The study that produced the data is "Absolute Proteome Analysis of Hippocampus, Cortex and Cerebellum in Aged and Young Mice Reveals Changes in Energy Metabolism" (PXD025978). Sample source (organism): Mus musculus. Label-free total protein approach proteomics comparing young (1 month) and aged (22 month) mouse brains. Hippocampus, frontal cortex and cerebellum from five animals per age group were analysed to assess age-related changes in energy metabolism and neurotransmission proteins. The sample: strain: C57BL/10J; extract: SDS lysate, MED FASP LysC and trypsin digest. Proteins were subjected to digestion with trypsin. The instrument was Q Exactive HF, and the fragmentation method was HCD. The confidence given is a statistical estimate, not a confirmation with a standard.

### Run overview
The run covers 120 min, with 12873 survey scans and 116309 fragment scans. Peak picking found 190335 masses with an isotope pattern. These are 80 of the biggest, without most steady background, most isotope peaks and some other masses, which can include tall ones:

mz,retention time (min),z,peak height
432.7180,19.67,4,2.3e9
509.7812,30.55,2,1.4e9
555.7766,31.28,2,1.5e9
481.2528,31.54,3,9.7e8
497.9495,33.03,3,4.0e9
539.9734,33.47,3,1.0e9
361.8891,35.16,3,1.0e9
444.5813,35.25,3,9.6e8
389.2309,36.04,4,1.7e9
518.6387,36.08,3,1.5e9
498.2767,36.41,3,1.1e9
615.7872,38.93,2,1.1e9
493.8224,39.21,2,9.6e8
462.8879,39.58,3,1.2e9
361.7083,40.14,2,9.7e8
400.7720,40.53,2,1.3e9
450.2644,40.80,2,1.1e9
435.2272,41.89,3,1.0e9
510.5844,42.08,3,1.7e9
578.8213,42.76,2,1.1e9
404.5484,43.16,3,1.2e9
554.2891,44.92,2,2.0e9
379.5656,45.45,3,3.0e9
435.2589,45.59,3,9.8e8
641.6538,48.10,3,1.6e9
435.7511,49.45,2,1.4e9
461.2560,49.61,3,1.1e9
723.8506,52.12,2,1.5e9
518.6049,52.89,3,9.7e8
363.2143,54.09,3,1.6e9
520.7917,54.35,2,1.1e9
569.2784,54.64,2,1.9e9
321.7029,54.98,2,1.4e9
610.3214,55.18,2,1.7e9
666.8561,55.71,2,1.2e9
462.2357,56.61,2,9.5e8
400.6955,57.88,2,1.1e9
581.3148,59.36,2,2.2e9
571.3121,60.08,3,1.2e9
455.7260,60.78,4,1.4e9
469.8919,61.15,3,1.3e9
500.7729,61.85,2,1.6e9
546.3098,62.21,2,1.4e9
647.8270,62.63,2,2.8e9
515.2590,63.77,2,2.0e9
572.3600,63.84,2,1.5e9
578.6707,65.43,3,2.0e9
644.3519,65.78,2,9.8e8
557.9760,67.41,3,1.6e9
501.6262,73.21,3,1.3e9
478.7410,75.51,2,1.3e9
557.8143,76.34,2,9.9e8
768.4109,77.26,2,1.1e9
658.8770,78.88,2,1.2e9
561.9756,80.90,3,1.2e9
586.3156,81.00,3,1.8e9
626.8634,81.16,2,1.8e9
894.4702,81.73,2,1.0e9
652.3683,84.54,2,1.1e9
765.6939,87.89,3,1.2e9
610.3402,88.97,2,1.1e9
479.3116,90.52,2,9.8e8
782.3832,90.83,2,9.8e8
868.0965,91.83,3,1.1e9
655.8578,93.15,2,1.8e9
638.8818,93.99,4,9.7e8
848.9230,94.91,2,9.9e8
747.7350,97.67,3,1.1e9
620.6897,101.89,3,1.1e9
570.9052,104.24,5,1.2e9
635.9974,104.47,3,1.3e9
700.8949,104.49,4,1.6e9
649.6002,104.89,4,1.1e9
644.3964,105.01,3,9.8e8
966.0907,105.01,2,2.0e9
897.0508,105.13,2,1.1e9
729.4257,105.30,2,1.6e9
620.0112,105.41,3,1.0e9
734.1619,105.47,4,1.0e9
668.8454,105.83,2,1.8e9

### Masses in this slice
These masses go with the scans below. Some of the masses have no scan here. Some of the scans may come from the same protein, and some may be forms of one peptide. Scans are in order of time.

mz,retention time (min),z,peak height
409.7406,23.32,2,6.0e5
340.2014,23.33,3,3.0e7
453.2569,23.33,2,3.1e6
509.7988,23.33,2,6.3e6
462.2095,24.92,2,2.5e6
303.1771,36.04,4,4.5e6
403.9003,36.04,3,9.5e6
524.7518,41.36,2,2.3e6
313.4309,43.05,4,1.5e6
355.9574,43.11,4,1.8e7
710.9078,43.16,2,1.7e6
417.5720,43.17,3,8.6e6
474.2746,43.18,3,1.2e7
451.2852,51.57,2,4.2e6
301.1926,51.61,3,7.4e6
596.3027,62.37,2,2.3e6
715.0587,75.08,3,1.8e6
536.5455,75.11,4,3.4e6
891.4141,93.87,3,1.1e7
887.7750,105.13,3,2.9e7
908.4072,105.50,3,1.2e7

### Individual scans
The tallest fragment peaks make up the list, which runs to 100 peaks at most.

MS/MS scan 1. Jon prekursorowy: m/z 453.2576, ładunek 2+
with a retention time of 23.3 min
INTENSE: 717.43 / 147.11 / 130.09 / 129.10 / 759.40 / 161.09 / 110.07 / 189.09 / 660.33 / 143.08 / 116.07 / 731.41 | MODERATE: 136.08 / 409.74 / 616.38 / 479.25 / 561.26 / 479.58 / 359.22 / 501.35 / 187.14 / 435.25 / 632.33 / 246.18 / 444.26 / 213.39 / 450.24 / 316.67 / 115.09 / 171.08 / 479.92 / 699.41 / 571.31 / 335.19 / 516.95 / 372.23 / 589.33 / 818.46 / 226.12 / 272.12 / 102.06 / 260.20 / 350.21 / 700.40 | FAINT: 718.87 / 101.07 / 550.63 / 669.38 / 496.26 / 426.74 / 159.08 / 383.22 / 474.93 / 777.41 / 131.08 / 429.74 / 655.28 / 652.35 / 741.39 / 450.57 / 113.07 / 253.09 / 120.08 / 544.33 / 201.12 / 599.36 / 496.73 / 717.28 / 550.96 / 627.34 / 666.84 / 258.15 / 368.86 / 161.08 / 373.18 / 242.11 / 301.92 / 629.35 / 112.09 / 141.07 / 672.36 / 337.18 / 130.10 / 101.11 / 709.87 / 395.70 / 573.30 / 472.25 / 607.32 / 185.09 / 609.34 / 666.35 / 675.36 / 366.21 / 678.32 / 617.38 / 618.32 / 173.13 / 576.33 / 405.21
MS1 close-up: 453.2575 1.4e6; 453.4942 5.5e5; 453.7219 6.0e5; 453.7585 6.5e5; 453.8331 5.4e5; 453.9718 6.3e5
Annotation: 717.43 -> y6 | 147.11 -> y1 | 130.09 -> y1-NH3 | 129.10 -> y1-H2O | 759.40 -> b7 | 161.09 -> a2 | 189.09 -> b2 | 660.33 -> b6 | 731.41 -> a7 | 409.74 -> y7++ | 616.38 -> y5 | 561.26 -> b5 | 359.22 -> y6++ | 501.35 -> y4 | 632.33 -> a6 | 246.18 -> y2 | 171.08 -> b2-H2O | 699.41 -> y6-H2O | 272.12 -> b3-H2O | 350.21 -> y6-H2O++ | 700.40 -> y6-NH3 | 741.39 -> b7-H2O | 599.36 -> y5-NH3 | 373.18 -> int TDR | 112.09 -> immonium R-NH3 | 101.11 -> immonium K | 472.25 -> int TDRV
Possible sequences:
  STTDRVVK - 0.99
Protein: Protein phosphatase 3 catalytic subunit alpha (Ppp3ca, P63328)

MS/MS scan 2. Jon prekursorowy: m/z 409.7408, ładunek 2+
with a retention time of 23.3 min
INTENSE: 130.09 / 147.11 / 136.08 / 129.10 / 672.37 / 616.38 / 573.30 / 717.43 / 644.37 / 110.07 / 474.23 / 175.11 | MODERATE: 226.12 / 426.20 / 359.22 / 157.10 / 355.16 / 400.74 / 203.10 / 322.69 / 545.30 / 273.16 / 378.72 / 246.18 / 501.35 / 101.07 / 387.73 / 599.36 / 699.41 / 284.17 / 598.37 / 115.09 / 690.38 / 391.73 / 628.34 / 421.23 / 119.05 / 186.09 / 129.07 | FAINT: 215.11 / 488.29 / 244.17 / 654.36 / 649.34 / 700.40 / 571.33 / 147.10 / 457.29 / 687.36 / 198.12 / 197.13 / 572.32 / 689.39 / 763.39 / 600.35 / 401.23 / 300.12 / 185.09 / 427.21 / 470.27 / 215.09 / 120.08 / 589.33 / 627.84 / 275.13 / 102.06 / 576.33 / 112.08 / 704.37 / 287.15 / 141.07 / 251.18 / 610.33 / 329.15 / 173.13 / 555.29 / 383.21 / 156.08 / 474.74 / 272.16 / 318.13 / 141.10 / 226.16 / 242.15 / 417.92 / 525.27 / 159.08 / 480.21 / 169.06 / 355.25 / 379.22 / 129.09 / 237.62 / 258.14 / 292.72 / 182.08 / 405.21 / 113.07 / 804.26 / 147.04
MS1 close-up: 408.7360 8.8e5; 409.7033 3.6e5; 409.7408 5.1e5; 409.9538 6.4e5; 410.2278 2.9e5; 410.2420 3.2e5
Against scan 1, the neutral mass is about 87.03 Da lighter. The two peak together, so the shorter may have broken off the longer in the ion source. Recurring here: scan 1's y1, y2, y4, y5, y6 and y6++. Shifted by that mass: that scan's b5 to 474.23 (b4 here), b6 to 573.30 (b5 here), b7 to 672.37 (b6 here).
Annotation: 130.09 -> y1-NH3 | 147.11 -> y1 | 129.10 -> y1-H2O | 672.37 -> b6 | 616.38 -> y5 | 573.30 -> b5 | 717.43 -> y6 | 644.37 -> a6 | 474.23 -> b4 | 175.11 -> a2 | 359.22 -> y6++ | 400.74 -> prec-H2O++ | 203.10 -> b2 | 545.30 -> a5 | 246.18 -> y2 | 501.35 -> y4 | 599.36 -> y5-NH3 | 699.41 -> y6-H2O | 598.37 -> y5-H2O | 654.36 -> b6-H2O | 700.40 -> y6-NH3 | 401.23 -> prec-NH3++ | 300.12 -> b3-H2O | 185.09 -> b2-H2O | 470.27 -> int DRVV | 287.15 -> b5++ | 251.18 -> y4++ | 555.29 -> b5-H2O | 318.13 -> b3 | 355.25 -> int RVV | 237.62 -> b4++
Possible sequences:
  TTDRVVK - 0.99
Protein: Protein phosphatase 3 catalytic subunit alpha (Ppp3ca, P63328)

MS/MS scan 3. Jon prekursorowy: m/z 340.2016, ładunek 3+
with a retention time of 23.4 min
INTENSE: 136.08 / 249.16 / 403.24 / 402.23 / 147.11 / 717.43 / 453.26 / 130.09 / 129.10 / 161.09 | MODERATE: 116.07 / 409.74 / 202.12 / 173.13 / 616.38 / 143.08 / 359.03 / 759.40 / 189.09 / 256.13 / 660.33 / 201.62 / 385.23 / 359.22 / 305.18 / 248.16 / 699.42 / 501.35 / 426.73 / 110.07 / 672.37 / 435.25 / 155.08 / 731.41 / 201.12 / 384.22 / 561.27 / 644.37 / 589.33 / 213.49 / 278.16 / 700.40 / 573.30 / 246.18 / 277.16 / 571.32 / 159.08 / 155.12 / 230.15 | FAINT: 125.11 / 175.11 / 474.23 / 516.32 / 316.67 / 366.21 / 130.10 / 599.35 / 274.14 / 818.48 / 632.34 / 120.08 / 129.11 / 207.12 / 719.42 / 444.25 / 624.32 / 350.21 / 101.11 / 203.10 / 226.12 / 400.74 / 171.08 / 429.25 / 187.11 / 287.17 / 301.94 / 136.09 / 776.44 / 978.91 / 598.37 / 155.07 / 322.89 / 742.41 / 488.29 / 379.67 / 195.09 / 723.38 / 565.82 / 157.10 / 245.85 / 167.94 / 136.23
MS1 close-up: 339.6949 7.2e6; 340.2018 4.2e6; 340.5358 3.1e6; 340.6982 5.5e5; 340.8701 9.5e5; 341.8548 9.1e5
Compared with scan 1, this peptide measures about 113.08 Da heavier. The two peak together, so the shorter may have broken off the longer in the ion source. The peaks in common include that scan's y1, y2, y4, y5, y6, y6++ and y7++.
Annotation: 147.11 -> y1 | 717.43 -> y6 | 453.26 -> y8++ | 130.09 -> y1-NH3 | 129.10 -> y1-H2O | 409.74 -> y7++ | 173.13 -> y3++ | 616.38 -> y5 | 359.22 -> y6++ | 699.42 -> y6-H2O | 501.35 -> y4 | 201.12 -> b2 | 700.40 -> y6-NH3 | 246.18 -> y2 | 474.23 -> int TTDR | 599.35 -> y5-NH3 | 818.48 -> y7 | 129.11 -> immonium R | 444.25 -> y8-H2O++ | 350.21 -> y6-H2O++ | 101.11 -> immonium K | 400.74 -> y7-H2O++ | 598.37 -> y5-H2O
Possible sequences:
  LSTTDRVVK - 0.99
Protein: Protein phosphatase 3 catalytic subunit alpha (Ppp3ca, P63328)

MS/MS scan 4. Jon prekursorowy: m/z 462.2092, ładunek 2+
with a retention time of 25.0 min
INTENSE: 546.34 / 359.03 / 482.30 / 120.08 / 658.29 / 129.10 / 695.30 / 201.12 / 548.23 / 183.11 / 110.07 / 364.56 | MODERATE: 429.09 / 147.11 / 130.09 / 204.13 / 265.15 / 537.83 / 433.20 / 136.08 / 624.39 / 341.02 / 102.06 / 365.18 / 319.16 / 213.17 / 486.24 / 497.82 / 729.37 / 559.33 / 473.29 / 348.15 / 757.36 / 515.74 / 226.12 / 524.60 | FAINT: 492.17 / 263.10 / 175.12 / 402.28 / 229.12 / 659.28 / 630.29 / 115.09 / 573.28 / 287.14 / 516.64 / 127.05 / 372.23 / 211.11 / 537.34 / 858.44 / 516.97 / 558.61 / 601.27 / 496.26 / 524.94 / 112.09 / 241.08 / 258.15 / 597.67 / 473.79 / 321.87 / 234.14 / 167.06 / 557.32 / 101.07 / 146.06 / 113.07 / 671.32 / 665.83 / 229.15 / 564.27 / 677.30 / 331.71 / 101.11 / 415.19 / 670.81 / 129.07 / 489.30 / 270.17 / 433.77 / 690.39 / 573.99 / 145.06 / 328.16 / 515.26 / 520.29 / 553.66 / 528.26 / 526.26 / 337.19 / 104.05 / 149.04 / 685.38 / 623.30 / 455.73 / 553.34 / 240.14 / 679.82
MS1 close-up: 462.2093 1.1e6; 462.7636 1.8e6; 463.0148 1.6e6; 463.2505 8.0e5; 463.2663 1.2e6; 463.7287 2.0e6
Annotation: 120.08 -> immonium F | 129.10 -> y1-H2O | 695.30 -> y6 | 201.12 -> a2 | 548.23 -> y5 | 147.11 -> y1 | 130.09 -> y1-NH3 | 204.13 -> y2 | 433.20 -> y4 | 102.06 -> a1 | 319.16 -> y3 | 348.15 -> y6++ | 492.17 -> int FDND | 229.12 -> b2 | 211.11 -> b2-H2O | 677.30 -> y6-H2O | 101.11 -> immonium K | 415.19 -> y4-H2O
Possible sequences:
  EVFDNDGK - 0.99
Protein: Protein phosphatase 3 catalytic subunit alpha (Ppp3ca, P63328)

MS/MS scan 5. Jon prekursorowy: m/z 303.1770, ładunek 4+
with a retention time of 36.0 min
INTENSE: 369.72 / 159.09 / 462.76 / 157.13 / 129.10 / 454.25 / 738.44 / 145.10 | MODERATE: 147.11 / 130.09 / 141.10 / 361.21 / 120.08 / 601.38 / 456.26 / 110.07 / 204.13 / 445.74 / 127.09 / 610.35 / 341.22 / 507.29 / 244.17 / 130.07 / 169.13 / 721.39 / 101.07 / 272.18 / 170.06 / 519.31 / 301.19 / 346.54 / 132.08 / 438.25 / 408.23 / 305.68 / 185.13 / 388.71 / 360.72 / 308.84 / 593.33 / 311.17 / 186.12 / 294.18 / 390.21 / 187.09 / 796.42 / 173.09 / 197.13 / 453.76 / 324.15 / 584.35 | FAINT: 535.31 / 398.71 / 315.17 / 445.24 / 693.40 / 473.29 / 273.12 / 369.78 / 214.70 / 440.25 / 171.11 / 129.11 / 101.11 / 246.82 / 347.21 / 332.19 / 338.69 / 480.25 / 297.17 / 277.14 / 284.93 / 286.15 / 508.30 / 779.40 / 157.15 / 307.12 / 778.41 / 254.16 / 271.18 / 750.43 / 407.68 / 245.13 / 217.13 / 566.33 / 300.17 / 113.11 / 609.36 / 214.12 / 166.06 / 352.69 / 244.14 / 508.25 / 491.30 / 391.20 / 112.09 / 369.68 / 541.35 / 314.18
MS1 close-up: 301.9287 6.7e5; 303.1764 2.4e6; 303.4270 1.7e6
Annotation: 369.72 -> y6++ | 159.09 -> immonium W | 462.76 -> y7++ | 157.13 -> int AL-CO | 129.10 -> y1-H2O | 454.25 -> b4-H2O | 738.44 -> y6 | 145.10 -> a2 | 147.11 -> y1 | 130.09 -> y1-NH3 | 361.21 -> y6-NH3++ | 601.38 -> y5 | 110.07 -> immonium H | 204.13 -> y2 | 101.07 -> immonium Q | 272.18 -> int LW-CO | 519.31 -> y8++ | 301.19 -> y5++ | 346.54 -> y8+++ | 185.13 -> int AL | 308.84 -> y7+++ | 593.33 -> int LWHR | 186.12 -> y2-H2O | 173.09 -> b2 | 324.15 -> int WH | 584.35 -> y5-NH3 | 535.31 -> int HRLQ | 315.17 -> y3-NH3 | 129.11 -> immonium R | 101.11 -> immonium K | 246.82 -> y6+++ | 332.19 -> y3 | 480.25 -> int WHR | 300.17 -> int LW | 112.09 -> immonium R-NH3 | 314.18 -> y3-H2O
Possible sequences:
  TALWHRLQGK - 0.99
Protein: Rab-like protein 6 (Rabl6, Q5U3K5)

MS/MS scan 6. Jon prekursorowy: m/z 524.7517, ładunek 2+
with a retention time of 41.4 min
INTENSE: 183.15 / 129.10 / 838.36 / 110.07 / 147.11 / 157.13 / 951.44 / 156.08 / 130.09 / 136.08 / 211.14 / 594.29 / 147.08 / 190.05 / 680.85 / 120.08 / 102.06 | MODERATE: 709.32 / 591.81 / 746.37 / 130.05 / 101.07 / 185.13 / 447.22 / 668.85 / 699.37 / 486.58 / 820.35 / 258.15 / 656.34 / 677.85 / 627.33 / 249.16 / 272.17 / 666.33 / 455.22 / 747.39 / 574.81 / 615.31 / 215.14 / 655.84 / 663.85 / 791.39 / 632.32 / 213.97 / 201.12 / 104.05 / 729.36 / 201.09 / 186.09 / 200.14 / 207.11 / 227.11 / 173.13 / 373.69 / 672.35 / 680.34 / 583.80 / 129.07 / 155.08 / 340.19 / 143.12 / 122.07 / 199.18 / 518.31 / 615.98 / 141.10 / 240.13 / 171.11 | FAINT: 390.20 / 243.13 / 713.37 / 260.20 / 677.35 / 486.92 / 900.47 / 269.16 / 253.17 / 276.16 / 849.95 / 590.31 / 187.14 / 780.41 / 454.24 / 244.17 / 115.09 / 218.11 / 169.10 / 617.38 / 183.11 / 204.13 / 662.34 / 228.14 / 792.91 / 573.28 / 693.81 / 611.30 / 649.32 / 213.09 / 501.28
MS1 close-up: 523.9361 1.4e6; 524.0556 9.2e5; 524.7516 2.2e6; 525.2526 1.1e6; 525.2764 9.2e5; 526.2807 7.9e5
Annotation: 183.15 -> a2 | 129.10 -> y1-H2O | 838.36 -> y7 | 147.11 -> y1 | 951.44 -> y8 | 130.09 -> y1-NH3 | 211.14 -> b2 | 594.29 -> y5 | 120.08 -> immonium F | 102.06 -> immonium E | 709.32 -> y6 | 447.22 -> y4 | 820.35 -> y7-H2O | 258.15 -> y2-H2O | 455.22 -> b4 | 340.19 -> b3 | 390.20 -> y3 | 276.16 -> y2
Possible sequences:
  PLEDFGNEK - 0.99
Protein: Protein phosphatase 3 catalytic subunit alpha (Ppp3ca, P63328)

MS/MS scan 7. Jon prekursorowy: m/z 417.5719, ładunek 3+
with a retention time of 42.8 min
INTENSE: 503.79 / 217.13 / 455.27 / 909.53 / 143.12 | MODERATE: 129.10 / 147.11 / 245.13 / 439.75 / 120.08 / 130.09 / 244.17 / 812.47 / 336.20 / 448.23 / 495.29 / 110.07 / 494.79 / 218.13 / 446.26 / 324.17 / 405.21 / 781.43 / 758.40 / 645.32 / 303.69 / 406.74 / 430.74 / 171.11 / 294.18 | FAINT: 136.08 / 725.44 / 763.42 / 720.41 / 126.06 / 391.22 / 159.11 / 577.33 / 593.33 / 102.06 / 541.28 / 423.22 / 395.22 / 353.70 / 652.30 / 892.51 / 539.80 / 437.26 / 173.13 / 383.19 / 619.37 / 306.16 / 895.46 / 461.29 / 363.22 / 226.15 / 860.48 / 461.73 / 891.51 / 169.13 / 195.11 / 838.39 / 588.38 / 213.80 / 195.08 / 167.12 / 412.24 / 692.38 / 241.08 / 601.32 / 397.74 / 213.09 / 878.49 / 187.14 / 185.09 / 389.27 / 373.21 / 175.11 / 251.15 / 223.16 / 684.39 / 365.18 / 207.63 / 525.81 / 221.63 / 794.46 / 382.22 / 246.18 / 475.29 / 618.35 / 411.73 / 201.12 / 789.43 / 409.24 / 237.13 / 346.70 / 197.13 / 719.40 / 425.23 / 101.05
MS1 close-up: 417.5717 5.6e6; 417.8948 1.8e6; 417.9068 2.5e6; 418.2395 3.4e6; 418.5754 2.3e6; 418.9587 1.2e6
Annotation: 503.79 -> y9++ | 217.13 -> a2 | 455.27 -> y8++ | 909.53 -> y8 | 129.10 -> y1-H2O | 147.11 -> y1 | 245.13 -> b2 | 120.08 -> immonium F | 130.09 -> y1-NH3 | 812.47 -> y7 | 336.20 -> y9+++ | 495.29 -> y9-H2O++ 13C | 110.07 -> immonium H | 494.79 -> y9-H2O++ | 218.13 -> a2 13C | 446.26 -> y8-H2O++ | 645.32 -> b6-H2O | 406.74 -> y7++ | 725.44 -> y6 | 577.33 -> y10++ | 363.22 -> y6++ | 891.51 -> y8-H2O | 195.11 -> int PP | 588.38 -> y5 | 167.12 -> int PP-CO | 692.38 -> int PSHRLT | 397.74 -> y7-H2O++ | 185.09 -> int PS | 794.46 -> y7-H2O | 201.12 -> y2-NH3
Possible sequences:
  PFPPSHRLTAK - 0.99
Protein: Protein phosphatase 3 catalytic subunit alpha (Ppp3ca, P63328)

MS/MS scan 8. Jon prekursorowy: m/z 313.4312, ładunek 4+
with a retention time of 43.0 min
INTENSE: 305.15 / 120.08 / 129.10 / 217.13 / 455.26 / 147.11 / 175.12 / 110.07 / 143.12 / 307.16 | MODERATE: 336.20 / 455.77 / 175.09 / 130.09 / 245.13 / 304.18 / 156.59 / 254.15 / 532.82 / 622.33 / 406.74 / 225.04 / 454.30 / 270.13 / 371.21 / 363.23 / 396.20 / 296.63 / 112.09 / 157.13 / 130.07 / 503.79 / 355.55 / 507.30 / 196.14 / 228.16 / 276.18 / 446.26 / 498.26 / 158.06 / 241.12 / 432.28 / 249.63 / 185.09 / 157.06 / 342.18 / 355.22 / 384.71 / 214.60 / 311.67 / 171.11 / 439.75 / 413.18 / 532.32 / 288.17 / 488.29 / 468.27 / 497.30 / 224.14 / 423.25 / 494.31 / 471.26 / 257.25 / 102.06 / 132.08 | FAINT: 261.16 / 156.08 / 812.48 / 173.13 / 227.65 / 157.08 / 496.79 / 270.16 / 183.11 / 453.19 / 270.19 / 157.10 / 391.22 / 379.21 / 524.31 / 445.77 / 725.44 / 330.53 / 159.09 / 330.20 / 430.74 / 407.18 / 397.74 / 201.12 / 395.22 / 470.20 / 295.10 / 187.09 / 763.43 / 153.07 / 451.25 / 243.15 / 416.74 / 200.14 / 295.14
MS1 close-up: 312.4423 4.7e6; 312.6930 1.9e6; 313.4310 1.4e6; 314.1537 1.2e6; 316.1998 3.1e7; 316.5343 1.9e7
Same neutral mass as scan 7, at another charge and at about the same time. The peaks in common include that scan's b2, y1, y6, y6++, y7, y7++, y9++ and y9+++.
Annotation: 120.08 -> immonium F | 129.10 -> y1-H2O | 217.13 -> a2 | 147.11 -> y1 | 110.07 -> immonium H | 336.20 -> y9+++ | 130.09 -> y1-NH3 | 245.13 -> b2 | 406.74 -> y7++ | 363.23 -> y6++ | 112.09 -> immonium R-NH3 | 503.79 -> y9++ | 446.26 -> y8-H2O++ | 342.18 -> b3 | 812.48 -> y7 | 725.44 -> y6 | 397.74 -> y7-H2O++ | 201.12 -> y2-NH3 | 200.14 -> y2-H2O
Possible sequences:
  PFPPSHRLTAK - 0.99
Protein: Protein phosphatase 3 catalytic subunit alpha (Ppp3ca, P63328)

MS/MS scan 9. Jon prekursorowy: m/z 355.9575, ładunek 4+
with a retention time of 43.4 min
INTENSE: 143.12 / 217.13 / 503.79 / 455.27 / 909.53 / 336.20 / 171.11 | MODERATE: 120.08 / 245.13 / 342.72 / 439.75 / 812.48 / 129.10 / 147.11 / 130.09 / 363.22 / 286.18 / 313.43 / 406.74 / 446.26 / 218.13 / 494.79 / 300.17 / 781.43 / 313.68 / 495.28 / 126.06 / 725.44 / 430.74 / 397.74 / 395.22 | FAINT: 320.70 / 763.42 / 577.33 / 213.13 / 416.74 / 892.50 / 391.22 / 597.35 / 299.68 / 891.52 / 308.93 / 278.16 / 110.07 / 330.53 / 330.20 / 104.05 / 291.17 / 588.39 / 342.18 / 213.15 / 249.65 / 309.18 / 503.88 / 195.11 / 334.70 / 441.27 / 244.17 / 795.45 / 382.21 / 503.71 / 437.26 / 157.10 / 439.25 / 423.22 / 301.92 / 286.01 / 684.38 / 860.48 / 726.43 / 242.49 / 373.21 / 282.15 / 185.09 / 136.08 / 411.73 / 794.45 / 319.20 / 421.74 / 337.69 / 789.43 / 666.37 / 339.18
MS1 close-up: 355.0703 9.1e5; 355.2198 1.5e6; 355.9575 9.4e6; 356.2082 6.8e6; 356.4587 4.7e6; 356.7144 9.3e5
Relative to scan 8, the neutral mass is about 170.11 Da heavier. Shared peaks include scan 8's y1, y6, y6++, y7, y7++, y9++ and y9+++.
Annotation: 143.12 -> a2 | 217.13 -> int PF-CO | 503.79 -> y9++ | 455.27 -> y8++ | 909.53 -> y8 | 336.20 -> y9+++ | 171.11 -> b2 | 120.08 -> immonium F | 245.13 -> int PF | 812.48 -> y7 | 129.10 -> y1-H2O | 147.11 -> y1 | 130.09 -> y1-NH3 | 363.22 -> y6++ | 286.18 -> int LTA | 313.43 -> y11++++ | 406.74 -> y7++ | 446.26 -> y8-H2O++ | 494.79 -> y9-H2O++ | 313.68 -> y11++++ 13C | 495.28 -> y9-NH3++ | 725.44 -> y6 | 397.74 -> y7-H2O++ | 577.33 -> y10++ | 892.50 -> y8-NH3 | 891.52 -> y8-H2O | 110.07 -> immonium H | 588.39 -> y5 | 342.18 -> int PFP | 195.11 -> int PP | 795.45 -> y7-NH3 | 157.10 -> int PS-CO | 242.49 -> y6+++ | 282.15 -> int PPS | 185.09 -> int PS | 319.20 -> y3
Possible sequences:
  AVPFPPSHRLTAK - 0.99
Protein: Protein phosphatase 3 catalytic subunit alpha (Ppp3ca, P63328)

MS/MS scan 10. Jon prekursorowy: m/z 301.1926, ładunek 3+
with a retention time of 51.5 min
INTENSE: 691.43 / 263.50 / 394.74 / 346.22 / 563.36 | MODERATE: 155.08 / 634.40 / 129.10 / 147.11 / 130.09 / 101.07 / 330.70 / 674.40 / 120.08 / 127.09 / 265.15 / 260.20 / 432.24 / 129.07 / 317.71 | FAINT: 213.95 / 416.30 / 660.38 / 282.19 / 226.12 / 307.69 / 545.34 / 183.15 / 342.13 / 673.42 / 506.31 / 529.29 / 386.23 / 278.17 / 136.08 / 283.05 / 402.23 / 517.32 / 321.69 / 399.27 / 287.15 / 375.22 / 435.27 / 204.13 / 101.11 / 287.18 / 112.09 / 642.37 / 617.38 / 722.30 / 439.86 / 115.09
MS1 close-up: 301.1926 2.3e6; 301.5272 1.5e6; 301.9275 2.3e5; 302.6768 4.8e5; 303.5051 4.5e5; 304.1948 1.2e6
Annotation: 691.43 -> y6 | 263.50 -> y7+++ | 394.74 -> y7++ | 346.22 -> y6++ | 563.36 -> y4 | 155.08 -> int PG | 634.40 -> y5 | 129.10 -> y1-H2O | 147.11 -> y1 | 130.09 -> y1-NH3 | 101.07 -> int GA-CO | 674.40 -> y6-NH3 | 120.08 -> immonium F | 127.09 -> int PG-CO | 260.20 -> y2 | 432.24 -> int GAFR | 129.07 -> int GA | 317.71 -> y5++ | 416.30 -> y3 | 282.19 -> y4++ | 226.12 -> int PGA | 183.15 -> a2 | 529.29 -> int PGAFR | 386.23 -> y7-NH3++ | 321.69 -> b6++ | 399.27 -> y3-NH3 | 375.22 -> int AFR | 101.11 -> immonium K | 112.09 -> immonium R-NH3 | 642.37 -> b6 | 617.38 -> y5-NH3
Possible sequences:
  LPGAFRLK - 0.99
Protein: Rab-like protein 6 (Rabl6, Q5U3K5)

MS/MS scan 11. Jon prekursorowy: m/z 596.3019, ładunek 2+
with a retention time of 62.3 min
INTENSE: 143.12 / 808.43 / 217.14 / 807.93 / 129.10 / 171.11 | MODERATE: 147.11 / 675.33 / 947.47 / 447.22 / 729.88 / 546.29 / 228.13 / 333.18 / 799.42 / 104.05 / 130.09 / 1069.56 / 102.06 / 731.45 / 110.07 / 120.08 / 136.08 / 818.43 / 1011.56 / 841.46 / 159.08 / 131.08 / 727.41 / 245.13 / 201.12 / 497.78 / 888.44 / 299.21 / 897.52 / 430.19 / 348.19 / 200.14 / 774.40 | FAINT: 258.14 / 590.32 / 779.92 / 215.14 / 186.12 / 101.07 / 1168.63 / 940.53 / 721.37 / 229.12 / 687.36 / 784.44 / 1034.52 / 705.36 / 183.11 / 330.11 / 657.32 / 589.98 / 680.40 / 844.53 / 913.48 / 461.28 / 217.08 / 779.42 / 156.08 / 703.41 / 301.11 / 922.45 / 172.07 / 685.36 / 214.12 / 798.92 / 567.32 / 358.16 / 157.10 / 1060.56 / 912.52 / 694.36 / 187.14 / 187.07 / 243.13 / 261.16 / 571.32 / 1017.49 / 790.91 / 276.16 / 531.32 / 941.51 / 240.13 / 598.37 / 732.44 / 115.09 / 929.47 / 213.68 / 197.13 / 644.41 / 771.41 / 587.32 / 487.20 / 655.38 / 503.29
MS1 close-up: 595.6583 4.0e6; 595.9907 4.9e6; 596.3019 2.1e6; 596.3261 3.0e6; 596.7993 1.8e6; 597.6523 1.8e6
Annotation: 217.14 -> a2 | 129.10 -> y1-H2O | 147.11 -> y1 | 947.47 -> y8 | 104.05 -> immonium M | 130.09 -> y1-NH3 | 102.06 -> immonium E | 818.43 -> y7 | 245.13 -> b2 | 348.19 -> y3 | 590.32 -> y5 | 461.28 -> y4 | 703.41 -> y6 | 1060.56 -> y9 | 261.16 -> y2 | 929.47 -> y8-H2O
Possible sequences:
  MIEDLELSNK - 0.99
Protein: ATP-binding cassette sub-family A member 2 (Abca2, P41234)

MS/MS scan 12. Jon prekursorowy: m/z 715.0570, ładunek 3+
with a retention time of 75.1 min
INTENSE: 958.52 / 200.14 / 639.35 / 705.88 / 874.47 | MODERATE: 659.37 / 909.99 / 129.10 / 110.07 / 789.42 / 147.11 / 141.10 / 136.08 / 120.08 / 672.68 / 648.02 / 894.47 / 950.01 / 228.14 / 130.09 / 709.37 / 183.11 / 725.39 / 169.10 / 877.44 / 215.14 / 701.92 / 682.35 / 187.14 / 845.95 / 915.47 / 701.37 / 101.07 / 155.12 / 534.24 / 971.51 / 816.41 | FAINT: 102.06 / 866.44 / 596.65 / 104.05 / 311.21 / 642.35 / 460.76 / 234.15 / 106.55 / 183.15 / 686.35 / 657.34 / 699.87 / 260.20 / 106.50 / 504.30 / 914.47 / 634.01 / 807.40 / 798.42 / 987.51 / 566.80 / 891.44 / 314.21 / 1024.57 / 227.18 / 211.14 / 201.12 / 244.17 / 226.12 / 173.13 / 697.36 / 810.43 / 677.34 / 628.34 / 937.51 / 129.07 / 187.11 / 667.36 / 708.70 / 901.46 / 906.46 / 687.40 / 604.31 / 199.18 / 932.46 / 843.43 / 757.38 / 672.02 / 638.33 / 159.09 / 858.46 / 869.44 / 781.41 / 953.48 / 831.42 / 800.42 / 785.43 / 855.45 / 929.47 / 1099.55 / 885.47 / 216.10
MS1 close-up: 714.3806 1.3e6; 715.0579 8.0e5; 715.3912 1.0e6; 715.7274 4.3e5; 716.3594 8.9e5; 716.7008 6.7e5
Annotation: 958.52 -> y17++ | 200.14 -> a2 | 639.35 -> y17+++ | 874.47 -> y15++ | 909.99 -> y16++ | 129.10 -> y1-H2O | 789.42 -> y13++ | 147.11 -> y1 | 141.10 -> int PA-CO | 120.08 -> immonium F | 950.01 -> y17-NH3++ | 228.14 -> b2 | 130.09 -> y1-NH3 | 183.11 -> y3++ | 725.39 -> y12++ | 169.10 -> int PA | 101.07 -> immonium Q | 104.05 -> immonium M | 183.15 -> int IP-CO | 211.14 -> int IP | 201.12 -> y2-NH3 | 226.12 -> int PAG | 129.07 -> int AG | 216.10 -> int QS
Possible sequences:
  NIPAGLQSMNQALQRRFAK - 0.99
Protein: Rab-like protein 6 (Rabl6, Q5U3K5)

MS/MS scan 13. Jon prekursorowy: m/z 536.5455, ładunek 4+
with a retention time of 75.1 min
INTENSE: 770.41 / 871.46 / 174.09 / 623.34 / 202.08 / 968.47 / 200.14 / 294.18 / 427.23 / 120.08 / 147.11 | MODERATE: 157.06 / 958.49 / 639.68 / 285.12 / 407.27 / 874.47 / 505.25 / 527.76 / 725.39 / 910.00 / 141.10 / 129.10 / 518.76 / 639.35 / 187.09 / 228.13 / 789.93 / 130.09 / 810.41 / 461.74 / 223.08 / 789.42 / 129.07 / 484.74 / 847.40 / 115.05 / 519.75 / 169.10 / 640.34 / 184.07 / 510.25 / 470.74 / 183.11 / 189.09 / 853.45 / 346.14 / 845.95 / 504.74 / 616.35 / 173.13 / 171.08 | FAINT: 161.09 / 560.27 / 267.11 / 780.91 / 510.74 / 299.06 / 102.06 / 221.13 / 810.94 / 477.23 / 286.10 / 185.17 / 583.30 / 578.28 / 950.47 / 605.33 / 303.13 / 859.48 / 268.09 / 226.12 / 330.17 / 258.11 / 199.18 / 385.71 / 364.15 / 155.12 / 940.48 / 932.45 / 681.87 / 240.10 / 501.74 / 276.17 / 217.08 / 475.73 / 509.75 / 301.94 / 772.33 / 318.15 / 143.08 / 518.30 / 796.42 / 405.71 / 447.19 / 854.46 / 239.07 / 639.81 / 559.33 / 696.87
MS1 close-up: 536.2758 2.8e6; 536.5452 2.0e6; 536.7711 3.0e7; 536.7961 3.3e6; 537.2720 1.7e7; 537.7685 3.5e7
The same neutral mass as scan 12, in a different charge state and at about the same time. Shared peaks include scan 12's b2, y1, y3++, y12++, y13++, y15++, y16++ and y17+++.
Annotation: 200.14 -> a2 | 120.08 -> immonium F | 147.11 -> y1 | 639.68 -> y17+++ 13C | 874.47 -> y15++ | 725.39 -> y12++ | 910.00 -> y16++ | 129.10 -> y1-H2O | 639.35 -> y17+++ | 228.13 -> b2 | 789.93 -> y13++ 13C | 130.09 -> y1-NH3 | 789.42 -> y13++ | 183.11 -> y3++ | 845.95 -> y14++ | 616.35 -> y10++ | 780.91 -> y13-NH3++ | 681.87 -> y11++ | 559.33 -> y9++
Possible sequences:
  NIPAGLQSMNQALQRRFAK - 0.99
Protein: Rab-like protein 6 (Rabl6, Q5U3K5)
Likely interfering peptide: NSTFSELFK (2+), giving 202.08 -> b2 | 294.18 -> y2 | 303.13 -> b3 | 407.27 -> y3 | 623.34 -> y5 | 770.41 -> y6 | 871.46 -> y7 | 958.49 -> y8

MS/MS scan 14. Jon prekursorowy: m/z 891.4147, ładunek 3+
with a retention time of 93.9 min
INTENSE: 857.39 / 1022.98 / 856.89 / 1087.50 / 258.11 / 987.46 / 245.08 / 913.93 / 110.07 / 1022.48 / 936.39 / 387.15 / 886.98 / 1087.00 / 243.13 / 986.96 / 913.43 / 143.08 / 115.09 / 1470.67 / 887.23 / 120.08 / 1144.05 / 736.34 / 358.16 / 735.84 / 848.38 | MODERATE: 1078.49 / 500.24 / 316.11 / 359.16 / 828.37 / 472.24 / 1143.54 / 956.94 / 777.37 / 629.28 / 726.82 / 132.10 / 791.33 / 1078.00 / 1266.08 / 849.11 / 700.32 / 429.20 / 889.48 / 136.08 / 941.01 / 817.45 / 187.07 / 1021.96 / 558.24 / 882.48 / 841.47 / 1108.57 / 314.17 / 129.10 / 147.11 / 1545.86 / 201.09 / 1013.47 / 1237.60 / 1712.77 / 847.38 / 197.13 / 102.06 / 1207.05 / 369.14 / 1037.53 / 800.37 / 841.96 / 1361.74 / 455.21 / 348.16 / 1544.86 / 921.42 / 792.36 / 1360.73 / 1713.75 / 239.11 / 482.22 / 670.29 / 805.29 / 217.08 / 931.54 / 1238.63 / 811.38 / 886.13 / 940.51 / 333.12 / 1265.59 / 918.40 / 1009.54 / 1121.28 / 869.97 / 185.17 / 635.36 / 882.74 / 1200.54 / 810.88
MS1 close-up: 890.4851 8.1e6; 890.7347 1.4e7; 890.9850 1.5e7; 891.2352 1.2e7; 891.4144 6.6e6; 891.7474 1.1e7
Annotation: 857.39 -> y18++ 13C | 1022.98 -> y21++ 13C | 856.89 -> y18++ | 1087.50 -> y22++ 13C | 258.11 -> b3 | 987.46 -> y20++ 13C | 245.08 -> int DE | 913.93 -> y19++ 13C | 110.07 -> immonium H | 1022.48 -> y21++ | 936.39 -> y9 | 387.15 -> b4 | 1087.00 -> y22++ | 243.13 -> y2-H2O | 986.96 -> y20++ | 913.43 -> y19++ | 143.08 -> b2 | 115.09 -> a2 | 1470.67 -> y14 | 120.08 -> immonium F | 1144.05 -> y23++ 13C | 736.34 -> y14++ 13C | 358.16 -> int DEL | 735.84 -> y14++ | 1078.49 -> y22-NH3++ | 500.24 -> b5 | 316.11 -> int ADE | 359.16 -> a4 | 828.37 -> y17++ | 472.24 -> a5 | 1143.54 -> y23++ | 629.28 -> b6 | 132.10 -> y1 | 1078.00 -> y22-H2O++ | 700.32 -> b7 | 429.20 -> int ADEL | 136.08 -> immonium Y | 187.07 -> int AD | 314.17 -> int LEA | 201.09 -> int EA | 1013.47 -> y21-H2O++ | 1712.77 -> y18 | 847.38 -> b8 | 102.06 -> immonium E | 369.14 -> b4-H2O | 348.16 -> int EAF | 482.22 -> b5-H2O | 217.08 -> int DE-CO
Possible sequences:
  AADELEAFLGGGAPGSRHPGGGDYEEL - 0.90
Protein: Rab-like protein 6 (Rabl6, Q5U3K5)

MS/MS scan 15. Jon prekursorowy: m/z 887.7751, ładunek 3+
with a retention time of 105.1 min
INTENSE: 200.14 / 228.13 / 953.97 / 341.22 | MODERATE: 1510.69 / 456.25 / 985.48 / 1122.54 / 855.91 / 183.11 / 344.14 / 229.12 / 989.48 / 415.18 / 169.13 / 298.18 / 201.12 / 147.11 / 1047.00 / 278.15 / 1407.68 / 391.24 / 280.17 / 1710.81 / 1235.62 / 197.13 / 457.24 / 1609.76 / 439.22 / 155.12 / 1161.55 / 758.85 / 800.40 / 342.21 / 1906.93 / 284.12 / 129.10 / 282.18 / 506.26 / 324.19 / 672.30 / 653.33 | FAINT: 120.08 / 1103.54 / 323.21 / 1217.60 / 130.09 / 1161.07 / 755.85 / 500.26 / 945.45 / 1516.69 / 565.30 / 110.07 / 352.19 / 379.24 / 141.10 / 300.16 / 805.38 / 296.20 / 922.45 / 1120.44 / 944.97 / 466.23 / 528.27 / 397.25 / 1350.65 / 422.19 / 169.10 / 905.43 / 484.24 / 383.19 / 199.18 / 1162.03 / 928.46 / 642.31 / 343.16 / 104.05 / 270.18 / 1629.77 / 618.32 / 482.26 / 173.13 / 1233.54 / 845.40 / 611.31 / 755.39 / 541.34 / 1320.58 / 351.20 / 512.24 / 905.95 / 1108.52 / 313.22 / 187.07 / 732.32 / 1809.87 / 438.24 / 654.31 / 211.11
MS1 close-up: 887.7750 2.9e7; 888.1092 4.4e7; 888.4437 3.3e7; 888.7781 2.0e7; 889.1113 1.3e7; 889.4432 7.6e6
Annotation: 200.14 -> a2 | 228.13 -> b2 | 953.97 -> y17++ | 341.22 -> b3 | 1510.69 -> y13 | 456.25 -> b4 | 985.48 -> y8 | 1122.54 -> y9 | 855.91 -> y15++ | 183.11 -> int VT-H2O | 344.14 -> int DID | 229.12 -> int LD | 989.48 -> y18++ | 415.18 -> int DIDA | 169.13 -> int PV-CO | 298.18 -> int PVT | 201.12 -> int VT | 147.11 -> y1 | 1047.00 -> y19++ | 278.15 -> y2 | 1407.68 -> y12 | 391.24 -> y3 | 280.17 -> int PVT-H2O | 1710.81 -> y15 | 1235.62 -> y10 | 197.13 -> int PV | 1609.76 -> y14 | 439.22 -> b4-NH3 | 800.40 -> y6 | 1906.93 -> y17 | 284.12 -> int DAP | 129.10 -> y1-H2O | 506.26 -> y4 | 324.19 -> b3-NH3 | 653.33 -> y5 | 120.08 -> immonium F | 1103.54 -> y20++ | 323.21 -> b3-H2O | 1217.60 -> y22++ | 130.09 -> y1-NH3 | 755.85 -> y13++ | 500.26 -> int PVTVC | 945.45 -> y17-NH3++ | 110.07 -> immonium H | 141.10 -> int AP-CO | 300.16 -> int IDA | 805.38 -> y14++ | 944.97 -> y17-H2O++ | 1350.65 -> y11 | 169.10 -> int AP | 905.43 -> y16++ | 484.24 -> y8-H2O++ | 383.19 -> int DAPV | 928.46 -> y7 | 104.05 -> immonium M | 618.32 -> y10++ | 173.13 -> int VT-CO | 755.39 -> b7 | 313.22 -> a3 | 187.07 -> int DA | 1809.87 -> y16 | 438.24 -> b4-H2O | 211.11 -> b2-NH3
Possible sequences:
  NLLDIDAPVTVCGDIHGQFFDLMK - 0.99
Protein: Protein phosphatase 3 catalytic subunit alpha (Ppp3ca, P63328)

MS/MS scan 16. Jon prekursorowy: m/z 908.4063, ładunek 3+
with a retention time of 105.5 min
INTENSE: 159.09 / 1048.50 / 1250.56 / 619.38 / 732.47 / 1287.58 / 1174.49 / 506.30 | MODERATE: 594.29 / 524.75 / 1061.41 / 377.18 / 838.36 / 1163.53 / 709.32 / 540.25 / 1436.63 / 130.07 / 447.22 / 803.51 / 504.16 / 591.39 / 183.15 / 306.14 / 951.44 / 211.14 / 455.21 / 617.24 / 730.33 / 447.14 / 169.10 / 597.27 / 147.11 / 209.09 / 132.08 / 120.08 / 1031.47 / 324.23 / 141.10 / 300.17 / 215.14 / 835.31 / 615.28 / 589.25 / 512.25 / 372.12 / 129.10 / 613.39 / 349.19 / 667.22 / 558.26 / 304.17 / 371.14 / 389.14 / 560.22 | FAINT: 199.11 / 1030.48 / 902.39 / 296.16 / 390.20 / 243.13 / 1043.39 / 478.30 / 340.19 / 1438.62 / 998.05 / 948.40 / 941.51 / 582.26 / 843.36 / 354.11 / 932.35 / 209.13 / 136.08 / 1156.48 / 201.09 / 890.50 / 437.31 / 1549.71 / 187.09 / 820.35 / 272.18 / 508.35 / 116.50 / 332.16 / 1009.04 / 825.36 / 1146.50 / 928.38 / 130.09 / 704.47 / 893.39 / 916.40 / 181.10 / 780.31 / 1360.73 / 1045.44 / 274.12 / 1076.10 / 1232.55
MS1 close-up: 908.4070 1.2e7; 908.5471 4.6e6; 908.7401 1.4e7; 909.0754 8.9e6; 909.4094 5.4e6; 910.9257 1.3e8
Compared with scan 6, the neutral mass is about 1674.71 Da heavier. Recurring here: that scan's y1, y3, y4, y5, y6, y7 and y8.
Annotation: 159.09 -> immonium W | 1048.50 -> y9 | 1250.56 -> y11 | 1287.58 -> b12 | 1174.49 -> b11 | 594.29 -> y5 | 524.75 -> y9++ | 1061.41 -> b10 | 377.18 -> b4-H2O | 838.36 -> y7 | 1163.53 -> y10 | 709.32 -> y6 | 540.25 -> b5-H2O | 1436.63 -> y12 | 447.22 -> y4 | 183.15 -> int PL-CO | 306.14 -> b3-H2O | 951.44 -> y8 | 211.14 -> int PL | 455.21 -> int DPLE | 447.14 -> int PMCD | 169.10 -> int PA | 597.27 -> b6-H2O | 147.11 -> y1 | 209.09 -> b2-H2O | 120.08 -> immonium F | 1031.47 -> y9-NH3 | 141.10 -> int PA-CO | 300.17 -> int LW | 215.14 -> int LE-CO | 615.28 -> b6 | 129.10 -> y1-H2O | 558.26 -> b5 | 560.22 -> int PMCDI | 199.11 -> a2 | 1030.48 -> y9-H2O | 296.16 -> a3 | 390.20 -> y3 | 243.13 -> int LE | 1043.39 -> b10-H2O | 340.19 -> int PLE | 582.26 -> y10++ | 136.08 -> immonium Y | 1156.48 -> b11-H2O | 1549.71 -> y13 | 820.35 -> y7-H2O | 272.18 -> int LW-CO | 332.16 -> int PAY | 825.36 -> b8-H2O | 1146.50 -> y10-NH3 | 928.38 -> b9-H2O | 130.09 -> y1-NH3 | 274.12 -> int WS | 1232.55 -> y11-H2O
Possible sequences:
  EPPAYGPMCDILWSDPLEDFGNEK - 0.99
Protein: Protein phosphatase 3 catalytic subunit alpha (Ppp3ca, P63328)

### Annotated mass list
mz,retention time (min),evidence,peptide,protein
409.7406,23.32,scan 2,TTDRVVK,Ppp3ca
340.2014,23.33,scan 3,LSTTDRVVK,Ppp3ca
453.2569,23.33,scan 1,STTDRVVK,Ppp3ca
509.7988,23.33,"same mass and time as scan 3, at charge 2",LSTTDRVVK,Ppp3ca
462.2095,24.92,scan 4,EVFDNDGK,Ppp3ca
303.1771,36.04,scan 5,TALWHRLQGK,Rabl6
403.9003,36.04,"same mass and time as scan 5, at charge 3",TALWHRLQGK,Rabl6
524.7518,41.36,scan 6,PLEDFGNEK,Ppp3ca
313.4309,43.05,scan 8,PFPPSHRLTAK,Ppp3ca
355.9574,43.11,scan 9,AVPFPPSHRLTAK,Ppp3ca
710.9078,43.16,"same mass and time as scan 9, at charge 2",AVPFPPSHRLTAK,Ppp3ca
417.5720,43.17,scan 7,PFPPSHRLTAK,Ppp3ca
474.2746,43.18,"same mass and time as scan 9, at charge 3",AVPFPPSHRLTAK,Ppp3ca
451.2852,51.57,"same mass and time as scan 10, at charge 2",LPGAFRLK,Rabl6
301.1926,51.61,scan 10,LPGAFRLK,Rabl6
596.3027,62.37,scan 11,MIEDLELSNK,Abca2
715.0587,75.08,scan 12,NIPAGLQSMNQALQRRFAK,Rabl6
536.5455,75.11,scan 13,NIPAGLQSMNQALQRRFAK,Rabl6
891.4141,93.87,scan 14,AADELEAFLGGGAPGSRHPGGGDYEEL,Rabl6
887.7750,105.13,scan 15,NLLDIDAPVTVCGDIHGQFFDLMK,Ppp3ca
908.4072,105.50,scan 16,EPPAYGPMCDILWSDPLEDFGNEK,Ppp3ca

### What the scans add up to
- Scans 1, 2, 3, 4, 6, 7, 8, 9, 15 and 16: 9 peptides of Protein phosphatase 3 catalytic subunit alpha (Ppp3ca, P63328). These scans cover residues 11-40, 77-100 and 220-243 of its 521 residues.
- Scans 5, 10, 12, 13 and 14: 4 peptides of Rab-like protein 6 (Rabl6, Q5U3K5). These scans cover residues 20-38, 57-66, 612-619 and 699-725 of its 725 residues.